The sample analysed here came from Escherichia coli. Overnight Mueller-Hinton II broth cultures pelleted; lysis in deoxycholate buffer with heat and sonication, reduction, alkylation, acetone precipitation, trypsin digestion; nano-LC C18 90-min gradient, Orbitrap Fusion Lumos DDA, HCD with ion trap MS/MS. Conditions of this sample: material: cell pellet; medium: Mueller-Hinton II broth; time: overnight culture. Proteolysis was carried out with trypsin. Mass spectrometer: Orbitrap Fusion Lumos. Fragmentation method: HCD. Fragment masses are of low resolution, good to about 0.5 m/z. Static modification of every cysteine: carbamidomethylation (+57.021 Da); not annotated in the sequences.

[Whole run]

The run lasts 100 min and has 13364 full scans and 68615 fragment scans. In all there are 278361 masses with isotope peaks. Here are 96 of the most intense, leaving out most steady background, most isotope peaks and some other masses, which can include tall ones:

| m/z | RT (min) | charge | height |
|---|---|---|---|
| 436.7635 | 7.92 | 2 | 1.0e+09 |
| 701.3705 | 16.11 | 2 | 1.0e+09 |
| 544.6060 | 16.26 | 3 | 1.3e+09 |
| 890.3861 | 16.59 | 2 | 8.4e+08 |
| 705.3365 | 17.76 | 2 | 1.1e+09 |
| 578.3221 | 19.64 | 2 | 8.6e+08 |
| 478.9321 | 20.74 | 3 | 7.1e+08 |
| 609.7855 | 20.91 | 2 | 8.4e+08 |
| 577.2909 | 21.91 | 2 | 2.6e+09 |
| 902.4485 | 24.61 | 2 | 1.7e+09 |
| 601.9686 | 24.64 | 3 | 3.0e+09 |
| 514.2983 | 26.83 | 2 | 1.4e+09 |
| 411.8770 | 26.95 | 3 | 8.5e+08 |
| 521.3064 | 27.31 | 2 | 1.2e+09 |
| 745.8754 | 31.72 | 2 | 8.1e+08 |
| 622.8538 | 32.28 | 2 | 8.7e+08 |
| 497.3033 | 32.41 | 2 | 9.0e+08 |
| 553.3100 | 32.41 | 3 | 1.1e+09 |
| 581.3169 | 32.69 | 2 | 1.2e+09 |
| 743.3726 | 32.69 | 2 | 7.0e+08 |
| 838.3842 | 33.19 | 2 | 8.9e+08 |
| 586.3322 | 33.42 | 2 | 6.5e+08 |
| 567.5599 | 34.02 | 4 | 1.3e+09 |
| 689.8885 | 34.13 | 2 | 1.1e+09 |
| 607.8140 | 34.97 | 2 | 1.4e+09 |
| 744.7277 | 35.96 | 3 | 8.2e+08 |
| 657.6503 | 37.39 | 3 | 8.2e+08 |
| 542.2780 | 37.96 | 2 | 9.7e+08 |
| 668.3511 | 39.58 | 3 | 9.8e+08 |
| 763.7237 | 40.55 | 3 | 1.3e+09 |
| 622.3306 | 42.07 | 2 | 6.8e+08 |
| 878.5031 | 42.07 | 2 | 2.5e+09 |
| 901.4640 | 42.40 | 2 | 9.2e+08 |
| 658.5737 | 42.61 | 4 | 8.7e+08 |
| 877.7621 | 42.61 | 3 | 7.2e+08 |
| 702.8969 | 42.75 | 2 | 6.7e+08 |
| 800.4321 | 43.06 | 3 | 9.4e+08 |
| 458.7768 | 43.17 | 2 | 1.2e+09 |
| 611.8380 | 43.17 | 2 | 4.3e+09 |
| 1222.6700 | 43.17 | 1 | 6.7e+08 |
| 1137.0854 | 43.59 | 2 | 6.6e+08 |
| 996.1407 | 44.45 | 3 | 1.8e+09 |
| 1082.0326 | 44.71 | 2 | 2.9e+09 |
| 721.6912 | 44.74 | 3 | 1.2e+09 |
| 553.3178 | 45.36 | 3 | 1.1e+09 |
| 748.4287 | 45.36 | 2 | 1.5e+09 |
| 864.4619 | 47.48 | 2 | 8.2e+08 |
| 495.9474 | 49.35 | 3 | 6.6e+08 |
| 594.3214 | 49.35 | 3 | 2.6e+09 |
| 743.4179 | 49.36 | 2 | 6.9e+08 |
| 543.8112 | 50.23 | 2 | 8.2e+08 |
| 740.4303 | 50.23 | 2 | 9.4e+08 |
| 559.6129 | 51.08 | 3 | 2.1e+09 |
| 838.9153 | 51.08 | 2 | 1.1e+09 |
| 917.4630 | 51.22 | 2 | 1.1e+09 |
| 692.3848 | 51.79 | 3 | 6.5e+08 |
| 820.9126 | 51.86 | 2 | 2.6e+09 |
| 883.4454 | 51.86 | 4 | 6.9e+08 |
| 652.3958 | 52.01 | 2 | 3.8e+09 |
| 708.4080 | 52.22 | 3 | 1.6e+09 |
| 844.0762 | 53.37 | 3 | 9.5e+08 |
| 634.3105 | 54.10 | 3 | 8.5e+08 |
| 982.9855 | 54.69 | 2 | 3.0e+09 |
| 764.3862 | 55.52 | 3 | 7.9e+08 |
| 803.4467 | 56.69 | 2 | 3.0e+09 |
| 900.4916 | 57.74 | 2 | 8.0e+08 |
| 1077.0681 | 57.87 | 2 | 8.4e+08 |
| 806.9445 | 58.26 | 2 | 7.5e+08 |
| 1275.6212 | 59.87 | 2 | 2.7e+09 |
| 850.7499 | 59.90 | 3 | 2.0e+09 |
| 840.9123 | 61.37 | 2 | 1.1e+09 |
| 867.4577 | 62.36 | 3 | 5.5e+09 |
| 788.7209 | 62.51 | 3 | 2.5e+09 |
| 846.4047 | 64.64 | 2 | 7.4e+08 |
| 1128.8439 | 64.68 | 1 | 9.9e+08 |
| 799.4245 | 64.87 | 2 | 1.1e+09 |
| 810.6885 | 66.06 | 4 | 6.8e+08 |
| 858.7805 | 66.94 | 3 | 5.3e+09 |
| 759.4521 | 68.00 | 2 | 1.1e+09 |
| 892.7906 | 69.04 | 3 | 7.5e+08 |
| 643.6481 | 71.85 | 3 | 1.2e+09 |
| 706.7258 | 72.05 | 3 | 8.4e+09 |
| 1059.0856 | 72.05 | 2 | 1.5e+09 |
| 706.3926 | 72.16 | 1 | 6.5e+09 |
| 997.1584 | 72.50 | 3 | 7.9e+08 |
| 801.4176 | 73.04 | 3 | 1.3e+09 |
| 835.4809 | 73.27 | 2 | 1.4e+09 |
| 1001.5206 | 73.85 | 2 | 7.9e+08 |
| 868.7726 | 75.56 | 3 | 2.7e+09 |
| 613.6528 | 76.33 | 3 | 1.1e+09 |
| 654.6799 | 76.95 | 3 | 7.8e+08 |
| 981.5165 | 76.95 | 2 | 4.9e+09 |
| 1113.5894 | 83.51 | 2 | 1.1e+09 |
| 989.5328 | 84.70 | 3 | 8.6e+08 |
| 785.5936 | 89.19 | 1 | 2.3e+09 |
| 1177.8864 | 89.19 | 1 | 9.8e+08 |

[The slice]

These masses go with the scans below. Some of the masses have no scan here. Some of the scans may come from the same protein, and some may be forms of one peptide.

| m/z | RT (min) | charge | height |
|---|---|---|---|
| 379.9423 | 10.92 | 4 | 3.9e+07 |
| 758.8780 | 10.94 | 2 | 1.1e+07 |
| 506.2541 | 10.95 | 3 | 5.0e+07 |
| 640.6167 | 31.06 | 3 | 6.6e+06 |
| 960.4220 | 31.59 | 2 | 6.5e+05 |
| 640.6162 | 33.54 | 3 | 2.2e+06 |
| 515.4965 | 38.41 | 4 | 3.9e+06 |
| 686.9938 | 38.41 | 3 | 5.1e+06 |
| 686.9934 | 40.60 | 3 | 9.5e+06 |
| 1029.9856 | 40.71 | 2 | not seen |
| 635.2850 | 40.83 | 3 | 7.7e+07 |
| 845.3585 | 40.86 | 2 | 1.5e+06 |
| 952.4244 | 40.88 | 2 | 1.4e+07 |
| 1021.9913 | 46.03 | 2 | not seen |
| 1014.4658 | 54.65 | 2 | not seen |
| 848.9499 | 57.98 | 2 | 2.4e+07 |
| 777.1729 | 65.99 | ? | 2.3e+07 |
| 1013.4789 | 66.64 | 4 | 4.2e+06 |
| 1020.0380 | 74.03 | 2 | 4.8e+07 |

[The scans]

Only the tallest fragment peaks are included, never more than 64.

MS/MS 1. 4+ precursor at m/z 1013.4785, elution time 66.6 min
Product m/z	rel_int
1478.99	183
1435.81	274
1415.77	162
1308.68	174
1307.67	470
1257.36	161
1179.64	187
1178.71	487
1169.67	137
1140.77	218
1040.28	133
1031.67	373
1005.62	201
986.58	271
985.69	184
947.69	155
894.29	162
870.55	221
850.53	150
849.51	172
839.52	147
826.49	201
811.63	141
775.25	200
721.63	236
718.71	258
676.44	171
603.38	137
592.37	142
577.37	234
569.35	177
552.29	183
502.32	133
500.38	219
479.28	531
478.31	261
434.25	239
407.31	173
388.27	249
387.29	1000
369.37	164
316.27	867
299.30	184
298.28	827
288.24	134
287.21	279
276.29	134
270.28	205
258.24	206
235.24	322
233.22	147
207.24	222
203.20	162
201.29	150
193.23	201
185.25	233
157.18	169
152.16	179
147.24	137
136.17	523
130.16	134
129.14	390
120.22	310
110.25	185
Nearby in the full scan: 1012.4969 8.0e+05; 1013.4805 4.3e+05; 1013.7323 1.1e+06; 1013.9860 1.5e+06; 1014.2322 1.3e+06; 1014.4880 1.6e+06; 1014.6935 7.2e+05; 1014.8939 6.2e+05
Candidates: {"DSLAIFGNDYPTEDGTGVRDYIHVMDLADGHVVAMEK": "90%"}
Protein: UDP-glucose 4-epimerase (galE, P09147)
Peak annotations: 110.25 (imm H); 120.22 (imm F); 129.14 (y1-H2O); 136.17 (imm Y); 147.24 (y1); 203.20 (b2); 258.24 (y2-H2O); 276.29 (y2); 298.28 (b3-H2O); 316.27 (b3); 387.29 (b4); 388.27 (b4+i); 407.31 (y3); 478.31 (y4); 500.38 (b5); 577.37 (y5); 676.44 (y6); 826.49 (y15(2+)); 870.55 (y8); 985.69 (y9); 1040.28 (y28(3+)); 1140.77 (y20-H2O(2+)); 1169.67 (y11); 1257.36 (y23(2+)); 1415.77 (y13)

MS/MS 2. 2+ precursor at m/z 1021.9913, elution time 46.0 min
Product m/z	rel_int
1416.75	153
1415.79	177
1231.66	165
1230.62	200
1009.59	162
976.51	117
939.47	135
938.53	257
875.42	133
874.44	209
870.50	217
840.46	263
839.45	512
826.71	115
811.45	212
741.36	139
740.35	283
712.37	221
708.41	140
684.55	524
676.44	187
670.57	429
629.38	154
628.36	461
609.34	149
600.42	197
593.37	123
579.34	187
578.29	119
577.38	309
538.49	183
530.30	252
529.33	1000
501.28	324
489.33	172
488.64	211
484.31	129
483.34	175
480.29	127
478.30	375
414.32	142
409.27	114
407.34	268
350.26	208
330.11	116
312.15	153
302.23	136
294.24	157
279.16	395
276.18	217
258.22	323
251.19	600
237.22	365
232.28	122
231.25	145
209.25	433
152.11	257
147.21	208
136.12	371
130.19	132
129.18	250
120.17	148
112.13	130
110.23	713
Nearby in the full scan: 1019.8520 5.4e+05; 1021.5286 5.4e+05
Against scan 1, this peptide measures about 2007.92 Da lighter. The peaks in common include that scan's y2, y3, y4, y5, y6, y8, y13 and y15(2+).
Candidates: {"DYIHVMDLADGHVVAMEK": "99%"}
Protein: UDP-glucose 4-epimerase (galE, P09147)
Peak annotations: 110.23 (imm H); 129.18 (y1-H2O); 136.12 (imm Y); 147.21 (y1); 251.19 (a2); 258.22 (y2-H2O); 276.18 (y2); 279.16 (b2); 407.34 (y3); 478.30 (y4); 501.28 (a4); 529.33 (b4); 530.30 (b4+i); 577.38 (y5); 578.29 (y5+i); 600.42 (a5); 628.36 (b5); 629.38 (b5+i); 676.44 (y6); 684.55 (b12(2+)); 708.41 (y13(2+)); 826.71 (y15(2+)); 870.50 (y8); 874.44 (b7); 875.42 (b7+i); 1230.62 (b11); 1231.66 (b11+i); 1415.79 (y13); 1416.75 (y13+i)

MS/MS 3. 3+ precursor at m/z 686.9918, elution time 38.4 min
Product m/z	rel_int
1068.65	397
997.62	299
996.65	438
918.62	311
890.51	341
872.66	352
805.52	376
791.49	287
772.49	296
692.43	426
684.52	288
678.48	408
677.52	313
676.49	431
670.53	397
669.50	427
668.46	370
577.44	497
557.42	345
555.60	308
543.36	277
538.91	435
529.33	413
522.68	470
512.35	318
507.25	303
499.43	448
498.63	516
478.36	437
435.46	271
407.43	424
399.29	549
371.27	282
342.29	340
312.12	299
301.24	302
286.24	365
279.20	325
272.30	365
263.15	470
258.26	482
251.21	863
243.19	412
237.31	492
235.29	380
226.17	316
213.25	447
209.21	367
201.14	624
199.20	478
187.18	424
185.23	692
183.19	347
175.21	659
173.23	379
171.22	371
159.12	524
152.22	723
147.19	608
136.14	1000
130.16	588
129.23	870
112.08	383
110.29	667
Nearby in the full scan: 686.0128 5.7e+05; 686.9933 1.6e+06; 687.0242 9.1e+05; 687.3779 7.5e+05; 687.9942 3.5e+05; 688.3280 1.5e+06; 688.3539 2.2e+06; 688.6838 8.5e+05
Compared with scan 2, the neutral mass is about 15.99 Da heavier. The peaks in common include scan 2's b2, y1, y3, y4, y5 and y6. Shifted by that mass, divided by the ion's charge: that scan's b7 to 890.51, b12(2+) to 692.43.
Candidates: {"DYIHVM[+15.9949]DLADGHVVAMEK": "99%"}
Protein: UDP-glucose 4-epimerase (galE, P09147)
Peak annotations: 110.29 (imm H); 129.23 (y1-H2O); 136.14 (imm Y); 147.19 (y1); 251.21 (a2); 279.20 (b2); 407.43 (y3); 478.36 (y4); 577.44 (y5); 676.49 (y6); 692.43 (b12(2+)); 791.49 (b14(2+)); 890.51 (b7)

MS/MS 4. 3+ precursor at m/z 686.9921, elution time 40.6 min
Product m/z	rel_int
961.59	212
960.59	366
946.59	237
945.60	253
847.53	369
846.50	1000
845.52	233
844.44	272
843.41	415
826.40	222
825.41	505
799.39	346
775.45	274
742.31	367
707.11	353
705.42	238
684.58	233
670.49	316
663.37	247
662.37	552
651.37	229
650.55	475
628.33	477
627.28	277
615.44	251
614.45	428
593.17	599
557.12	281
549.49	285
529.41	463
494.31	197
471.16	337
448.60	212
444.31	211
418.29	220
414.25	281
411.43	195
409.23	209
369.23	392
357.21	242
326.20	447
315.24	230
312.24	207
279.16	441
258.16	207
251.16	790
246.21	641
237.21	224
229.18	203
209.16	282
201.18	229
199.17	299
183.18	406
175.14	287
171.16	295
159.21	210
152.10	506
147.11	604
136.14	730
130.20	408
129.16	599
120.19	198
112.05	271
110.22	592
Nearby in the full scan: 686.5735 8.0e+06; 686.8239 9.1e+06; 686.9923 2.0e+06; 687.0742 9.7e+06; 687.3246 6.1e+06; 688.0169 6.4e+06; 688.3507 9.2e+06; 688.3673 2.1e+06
Against scan 2, this peptide measures about 15.99 Da heavier. The peaks in common include that scan's b2, b5, b12(2+) and y1.
Candidates: {"DYIHVMDLADGHVVAM[+15.9949]EK": "98%"}
Protein: UDP-glucose 4-epimerase (galE, P09147)
Peak annotations: 110.22 (imm H); 129.16 (y1-H2O); 136.14 (imm Y); 147.11 (y1); 251.16 (a2); 258.16 (y2-H2O); 279.16 (b2); 494.31 (y4 or b8(2+)); 593.17 (y5 or y11(2+)); 628.33 (b5); 684.58 (b12(2+))

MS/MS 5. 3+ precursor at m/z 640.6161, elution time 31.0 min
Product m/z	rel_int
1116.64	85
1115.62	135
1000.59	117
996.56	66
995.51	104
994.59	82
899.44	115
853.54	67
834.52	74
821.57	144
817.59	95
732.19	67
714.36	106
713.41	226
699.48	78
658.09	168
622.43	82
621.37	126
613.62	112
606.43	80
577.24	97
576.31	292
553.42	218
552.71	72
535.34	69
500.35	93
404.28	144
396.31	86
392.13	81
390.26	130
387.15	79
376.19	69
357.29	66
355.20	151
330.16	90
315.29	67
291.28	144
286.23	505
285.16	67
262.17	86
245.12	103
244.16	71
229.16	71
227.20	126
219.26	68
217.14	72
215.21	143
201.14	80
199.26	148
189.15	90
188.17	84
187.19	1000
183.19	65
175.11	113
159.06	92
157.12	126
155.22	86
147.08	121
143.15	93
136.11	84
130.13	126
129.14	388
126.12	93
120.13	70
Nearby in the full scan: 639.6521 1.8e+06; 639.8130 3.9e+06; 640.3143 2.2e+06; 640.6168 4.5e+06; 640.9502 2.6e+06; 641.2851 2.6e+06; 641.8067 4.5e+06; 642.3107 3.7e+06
Candidates: {"TLDEM[+15.9949]AQDTWHWQSR": "99%"}
Protein: UDP-glucose 4-epimerase (galE, P09147)
Peak annotations: 157.12 (y1-H2O); 159.06 (imm W); 175.11 (y1); 187.19 (a2); 215.21 (b2); 244.16 (y2-H2O); 262.17 (y2); 330.16 (b3); 357.29 (y5(2+)); 390.26 (y3); 576.31 (y4); 577.24 (y4+i); 606.43 (b5); 658.09 (y10(2+)); 713.41 (y5); 714.36 (y5+i); 853.54 (y13(2+)); 899.44 (y6); 1000.59 (y7); 1115.62 (y8); 1116.64 (y8+i)

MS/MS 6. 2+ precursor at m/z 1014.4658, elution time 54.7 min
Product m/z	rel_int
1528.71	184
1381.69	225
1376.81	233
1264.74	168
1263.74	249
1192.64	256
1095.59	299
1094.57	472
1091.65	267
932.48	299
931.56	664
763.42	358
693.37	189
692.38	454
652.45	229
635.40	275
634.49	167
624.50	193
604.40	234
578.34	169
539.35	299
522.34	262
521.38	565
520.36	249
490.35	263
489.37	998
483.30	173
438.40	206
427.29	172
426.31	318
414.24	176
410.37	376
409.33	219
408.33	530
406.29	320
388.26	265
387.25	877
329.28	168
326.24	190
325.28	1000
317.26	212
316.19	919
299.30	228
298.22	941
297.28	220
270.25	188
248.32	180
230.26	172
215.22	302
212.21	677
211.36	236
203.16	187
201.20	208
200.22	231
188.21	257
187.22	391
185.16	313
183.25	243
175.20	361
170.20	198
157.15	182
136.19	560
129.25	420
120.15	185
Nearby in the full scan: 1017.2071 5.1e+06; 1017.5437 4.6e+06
Candidates: {"DSLAIFGN[+0.9840]DYPTEDGTGVR": "40%"}
Protein: UDP-glucose 4-epimerase (galE, P09147), if the peptide is right
Peak annotations: 120.15 (imm F); 136.19 (imm Y); 157.15 (y1-H2O); 175.20 (y1); 185.16 (b2-H2O); 203.16 (b2); 298.22 (b3-H2O); 316.19 (b3); 387.25 (b4); 388.26 (b4+i); 414.24 (y4-H2O); 483.30 (b5-NH3); 489.37 (y5); 490.35 (y5+i); 604.40 (y6); 931.56 (y9); 932.48 (y9+i); 1094.57 (y10); 1095.59 (y10+i); 1192.64 (y11-NH3); 1381.69 (y13); 1528.71 (y14)

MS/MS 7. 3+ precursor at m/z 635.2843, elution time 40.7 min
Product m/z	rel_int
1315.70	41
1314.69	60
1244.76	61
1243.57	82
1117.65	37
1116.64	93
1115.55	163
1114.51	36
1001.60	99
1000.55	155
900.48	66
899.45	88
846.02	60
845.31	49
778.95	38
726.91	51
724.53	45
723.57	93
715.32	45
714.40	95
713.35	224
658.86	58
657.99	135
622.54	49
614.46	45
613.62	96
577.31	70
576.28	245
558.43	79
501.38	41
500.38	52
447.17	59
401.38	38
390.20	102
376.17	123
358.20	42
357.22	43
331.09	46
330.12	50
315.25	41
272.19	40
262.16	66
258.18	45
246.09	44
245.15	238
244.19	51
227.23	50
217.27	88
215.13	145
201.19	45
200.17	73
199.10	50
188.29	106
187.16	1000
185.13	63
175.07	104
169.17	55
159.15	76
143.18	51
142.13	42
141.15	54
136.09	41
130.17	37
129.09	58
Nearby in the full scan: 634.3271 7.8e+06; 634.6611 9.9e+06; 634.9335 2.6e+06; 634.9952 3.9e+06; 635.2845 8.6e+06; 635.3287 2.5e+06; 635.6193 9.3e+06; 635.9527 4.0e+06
Compared with scan 5, the neutral mass is about 16.00 Da lighter. Recurring here: that scan's y3, y4, y5, y5(2+), y6, y7, y8 and y10(2+). Moved by the same mass, divided by the ion's charge: that scan's y13(2+) to 845.31.
Candidates: {"TLDEMAQDTWHWQSR": "99%"}
Protein: UDP-glucose 4-epimerase (galE, P09147)
Peak annotations: 159.15 (imm W); 175.07 (y1); 187.16 (a2); 215.13 (b2); 244.19 (y2-H2O); 245.15 (y2-NH3); 262.16 (y2); 330.12 (b3); 357.22 (y5(2+)); 390.20 (y3); 576.28 (y4); 577.31 (y4+i); 657.99 (y10(2+)); 713.35 (y5); 714.40 (y5+i); 723.57 (y11(2+)); 845.31 (y13(2+)); 899.45 (y6); 1000.55 (y7); 1001.60 (y7+i); 1115.55 (y8); 1116.64 (y8+i); 1243.57 (y9); 1244.76 (y9+i); 1314.69 (y10); 1315.70 (y10+i)

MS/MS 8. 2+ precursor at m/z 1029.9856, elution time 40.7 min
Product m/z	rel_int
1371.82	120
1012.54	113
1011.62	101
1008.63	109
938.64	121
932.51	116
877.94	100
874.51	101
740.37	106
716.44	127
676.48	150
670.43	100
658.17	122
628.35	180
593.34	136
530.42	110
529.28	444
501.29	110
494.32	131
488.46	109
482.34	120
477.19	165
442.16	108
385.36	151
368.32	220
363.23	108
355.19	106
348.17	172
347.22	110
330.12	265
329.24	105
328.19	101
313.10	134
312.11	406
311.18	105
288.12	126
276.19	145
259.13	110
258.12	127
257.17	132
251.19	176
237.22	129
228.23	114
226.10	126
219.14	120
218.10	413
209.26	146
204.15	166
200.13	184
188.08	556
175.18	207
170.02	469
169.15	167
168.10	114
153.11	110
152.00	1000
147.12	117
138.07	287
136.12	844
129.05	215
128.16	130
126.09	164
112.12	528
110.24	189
Relative to scan 2, this peptide measures about 15.99 Da heavier. Shared peaks include scan 2's b4, b5, b7, y1 and y2. Moved by the same mass, divided by the ion's charge: that scan's y4 to 494.32, y5 to 593.34, y13(2+) to 716.44.
Candidates: {"DYIHVMDLADGHVVAM[+15.9949]EK": "90%"}
Protein: UDP-glucose 4-epimerase (galE, P09147)
Peak annotations: 110.24 (imm H); 129.05 (y1-H2O); 136.12 (imm Y); 147.12 (y1); 251.19 (a2); 276.19 (y2); 477.19 (y4-NH3); 494.32 (y4); 501.29 (a4 or y9(2+)); 529.28 (b4); 530.42 (b4+i); 593.34 (y5); 628.35 (b5); 716.44 (y13(2+)); 874.51 (b7)

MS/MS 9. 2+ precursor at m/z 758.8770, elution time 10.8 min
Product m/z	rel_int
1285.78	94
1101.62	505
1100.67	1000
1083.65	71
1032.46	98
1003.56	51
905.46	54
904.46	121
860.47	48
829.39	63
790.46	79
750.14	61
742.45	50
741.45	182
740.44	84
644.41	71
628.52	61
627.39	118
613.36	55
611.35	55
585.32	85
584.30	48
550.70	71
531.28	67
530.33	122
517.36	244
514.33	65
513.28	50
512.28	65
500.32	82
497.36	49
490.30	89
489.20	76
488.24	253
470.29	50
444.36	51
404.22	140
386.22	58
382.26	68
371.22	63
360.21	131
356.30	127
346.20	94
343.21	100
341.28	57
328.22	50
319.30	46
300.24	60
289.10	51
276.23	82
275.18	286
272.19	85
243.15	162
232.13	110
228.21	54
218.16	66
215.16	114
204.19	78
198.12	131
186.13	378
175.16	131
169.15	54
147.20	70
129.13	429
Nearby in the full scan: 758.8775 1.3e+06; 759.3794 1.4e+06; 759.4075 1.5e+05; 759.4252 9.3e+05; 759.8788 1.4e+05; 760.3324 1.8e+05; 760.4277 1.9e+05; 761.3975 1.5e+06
Candidates: {"ACGKPVNYHFAPR": "99%"}
Protein: UDP-glucose 4-epimerase (galE, P09147)
Peak annotations: 175.16 (y1); 204.19 (a2); 232.13 (b2); 272.19 (y2); 289.10 (b3); 343.21 (y3); 490.30 (y4); 497.36 (b5-NH3); 514.33 (b5); 585.32 (a6); 613.36 (b6); 627.39 (y5); 628.52 (y5+i); 750.14 (precursor-H2O(2+)); 790.46 (y6); 904.46 (y7); 905.46 (y7+i); 1003.56 (y8); 1083.65 (y9-NH3); 1100.67 (y9); 1101.62 (y9+i); 1285.78 (y11)

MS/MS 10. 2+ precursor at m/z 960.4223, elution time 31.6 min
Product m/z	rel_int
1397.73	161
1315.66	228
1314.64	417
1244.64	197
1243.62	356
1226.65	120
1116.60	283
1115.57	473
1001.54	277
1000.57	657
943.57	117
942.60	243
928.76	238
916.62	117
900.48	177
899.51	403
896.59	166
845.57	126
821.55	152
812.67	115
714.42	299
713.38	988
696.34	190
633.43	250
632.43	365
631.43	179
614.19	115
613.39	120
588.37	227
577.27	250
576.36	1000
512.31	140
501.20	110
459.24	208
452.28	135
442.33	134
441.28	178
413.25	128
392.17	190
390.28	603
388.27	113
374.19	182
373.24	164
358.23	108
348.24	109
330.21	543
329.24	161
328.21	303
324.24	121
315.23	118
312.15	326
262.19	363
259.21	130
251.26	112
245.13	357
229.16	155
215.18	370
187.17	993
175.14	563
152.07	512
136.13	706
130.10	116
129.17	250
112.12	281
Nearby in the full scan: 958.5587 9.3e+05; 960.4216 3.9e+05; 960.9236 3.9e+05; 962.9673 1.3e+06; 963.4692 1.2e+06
The same neutral mass as scan 5, in a different charge state. Shared peaks include scan 5's y1, y2, y3, y4, y5, y6, y7 and y8.
Candidates: {"TLDEM[+15.9949]AQDTWHWQSR": "99%"}
Protein: UDP-glucose 4-epimerase (galE, P09147)
Peak annotations: 175.14 (y1); 187.17 (a2); 215.18 (b2); 245.13 (y2-NH3); 262.19 (y2); 312.15 (b3-H2O); 330.21 (b3); 373.24 (y3-NH3); 390.28 (y3); 441.28 (b4-H2O); 459.24 (b4); 576.36 (y4); 577.27 (y4+i); 588.37 (b5-H2O); 696.34 (y5-NH3); 713.38 (y5); 714.42 (y5+i); 899.51 (y6); 900.48 (y6+i); 1000.57 (y7); 1001.54 (y7+i); 1115.57 (y8); 1116.60 (y8+i); 1243.62 (y9); 1244.64 (y9+i); 1314.64 (y10); 1315.66 (y10+i)

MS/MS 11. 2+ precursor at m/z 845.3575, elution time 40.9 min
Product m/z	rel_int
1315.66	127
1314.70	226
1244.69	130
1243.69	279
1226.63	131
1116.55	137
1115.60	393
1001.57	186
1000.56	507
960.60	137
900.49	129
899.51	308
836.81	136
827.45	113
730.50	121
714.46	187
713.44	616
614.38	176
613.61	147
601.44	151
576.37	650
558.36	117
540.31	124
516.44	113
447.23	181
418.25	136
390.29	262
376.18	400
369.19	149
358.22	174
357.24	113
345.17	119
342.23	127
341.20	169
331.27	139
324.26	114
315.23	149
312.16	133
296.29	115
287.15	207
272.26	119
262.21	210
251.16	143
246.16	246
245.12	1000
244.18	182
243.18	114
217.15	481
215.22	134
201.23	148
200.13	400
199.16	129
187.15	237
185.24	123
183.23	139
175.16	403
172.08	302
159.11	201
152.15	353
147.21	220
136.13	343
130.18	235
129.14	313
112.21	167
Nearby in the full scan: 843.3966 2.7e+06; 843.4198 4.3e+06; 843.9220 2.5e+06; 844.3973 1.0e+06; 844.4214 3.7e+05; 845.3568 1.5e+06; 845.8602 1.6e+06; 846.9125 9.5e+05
Against scan 7, the neutral mass is about 214.13 Da lighter. The two peak together, so the shorter may have broken off the longer in the ion source. The peaks in common include scan 7's y3, y4, y5, y6, y7, y8, y9 and y10.
Candidates: {"DEMAQDTWHWQSR": "99%"}
Protein: UDP-glucose 4-epimerase (galE, P09147)
Peak annotations: 159.11 (imm W); 175.16 (y1); 217.15 (a2); 244.18 (y2-H2O); 245.12 (b2); 262.21 (y2); 358.22 (b3-H2O); 376.18 (b3); 390.29 (y3); 447.23 (b4); 576.37 (y4); 713.44 (y5); 714.46 (y5+i); 899.51 (y6); 900.49 (y6+i); 1000.56 (y7); 1001.57 (y7+i); 1115.60 (y8); 1116.55 (y8+i); 1226.63 (y9-NH3); 1243.69 (y9); 1244.69 (y9+i); 1314.70 (y10); 1315.66 (y10+i)

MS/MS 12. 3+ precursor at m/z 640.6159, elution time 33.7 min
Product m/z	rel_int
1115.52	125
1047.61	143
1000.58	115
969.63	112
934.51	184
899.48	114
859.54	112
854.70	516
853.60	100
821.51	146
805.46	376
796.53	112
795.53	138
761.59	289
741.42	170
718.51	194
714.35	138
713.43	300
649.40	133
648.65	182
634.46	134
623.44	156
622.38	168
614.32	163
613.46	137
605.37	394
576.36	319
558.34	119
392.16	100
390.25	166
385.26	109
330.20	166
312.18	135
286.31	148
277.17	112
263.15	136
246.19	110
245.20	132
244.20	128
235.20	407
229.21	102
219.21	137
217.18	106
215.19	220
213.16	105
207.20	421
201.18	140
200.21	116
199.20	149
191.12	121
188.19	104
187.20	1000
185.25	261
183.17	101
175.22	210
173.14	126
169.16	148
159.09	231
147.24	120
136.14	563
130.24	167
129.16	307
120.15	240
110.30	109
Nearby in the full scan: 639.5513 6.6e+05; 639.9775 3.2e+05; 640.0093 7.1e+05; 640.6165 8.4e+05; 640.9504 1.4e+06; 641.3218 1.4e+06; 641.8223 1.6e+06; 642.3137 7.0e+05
The same precursor as scan 5, but 3 min later. Shared peaks include that scan's y1, y3, y4, y5, y6, y7, y8 and y13(2+).
Candidates: {"TLDEM[+15.9949]AQDTWHWQSR": "99%"}
Protein: UDP-glucose 4-epimerase (galE, P09147)
Peak annotations: 159.09 (imm W); 175.22 (y1); 187.20 (a2); 215.19 (b2); 244.20 (y2-H2O); 245.20 (y2-NH3); 312.18 (b3-H2O); 330.20 (b3); 390.25 (y3); 558.34 (y8(2+) or y4-H2O); 576.36 (y4); 622.38 (y9(2+)); 713.43 (y5); 714.35 (y5+i); 805.46 (b7); 853.60 (y13(2+)); 899.48 (y6); 1000.58 (y7); 1115.52 (y8)

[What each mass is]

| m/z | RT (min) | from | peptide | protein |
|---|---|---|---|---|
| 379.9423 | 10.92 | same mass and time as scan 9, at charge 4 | ACGKPVNYHFAPR | galE |
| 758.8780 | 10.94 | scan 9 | ACGKPVNYHFAPR | galE |
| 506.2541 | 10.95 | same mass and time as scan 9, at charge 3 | ACGKPVNYHFAPR | galE |
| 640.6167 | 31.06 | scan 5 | TLDEM[+15.9949]AQDTWHWQSR | galE |
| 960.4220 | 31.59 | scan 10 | TLDEM[+15.9949]AQDTWHWQSR | galE |
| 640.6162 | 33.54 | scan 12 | TLDEM[+15.9949]AQDTWHWQSR | galE |
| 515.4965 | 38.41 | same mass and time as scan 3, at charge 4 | DYIHVM[+15.9949]DLADGHVVAMEK | galE |
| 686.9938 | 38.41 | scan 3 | DYIHVM[+15.9949]DLADGHVVAMEK | galE |
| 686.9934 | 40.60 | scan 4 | DYIHVMDLADGHVVAM[+15.9949]EK | galE |
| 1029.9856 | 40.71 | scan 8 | DYIHVMDLADGHVVAM[+15.9949]EK | galE |
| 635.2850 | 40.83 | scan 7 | TLDEMAQDTWHWQSR | galE |
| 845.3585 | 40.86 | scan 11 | DEMAQDTWHWQSR | galE |
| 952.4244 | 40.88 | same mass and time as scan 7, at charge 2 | TLDEMAQDTWHWQSR | galE |
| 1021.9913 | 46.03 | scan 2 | DYIHVMDLADGHVVAMEK | galE |
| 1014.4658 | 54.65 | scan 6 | DSLAIFGN[+0.9840]DYPTEDGTGVR (only a guess) | galE, if the peptide is right |
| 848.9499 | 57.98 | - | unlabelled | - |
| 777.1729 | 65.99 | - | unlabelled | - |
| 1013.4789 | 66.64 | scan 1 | DSLAIFGNDYPTEDGTGVRDYIHVMDLADGHVVAMEK | galE |
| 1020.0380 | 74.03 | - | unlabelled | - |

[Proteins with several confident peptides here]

- Scans 1, 2, 3, 4, 5, 7, 8, 9, 10, 11 and 12: 5 peptides of UDP-glucose 4-epimerase (galE, P09147). These scans cover residues 213-249, 279-291 and 317-331 of its 338 residues. Scan 6 may belong here too.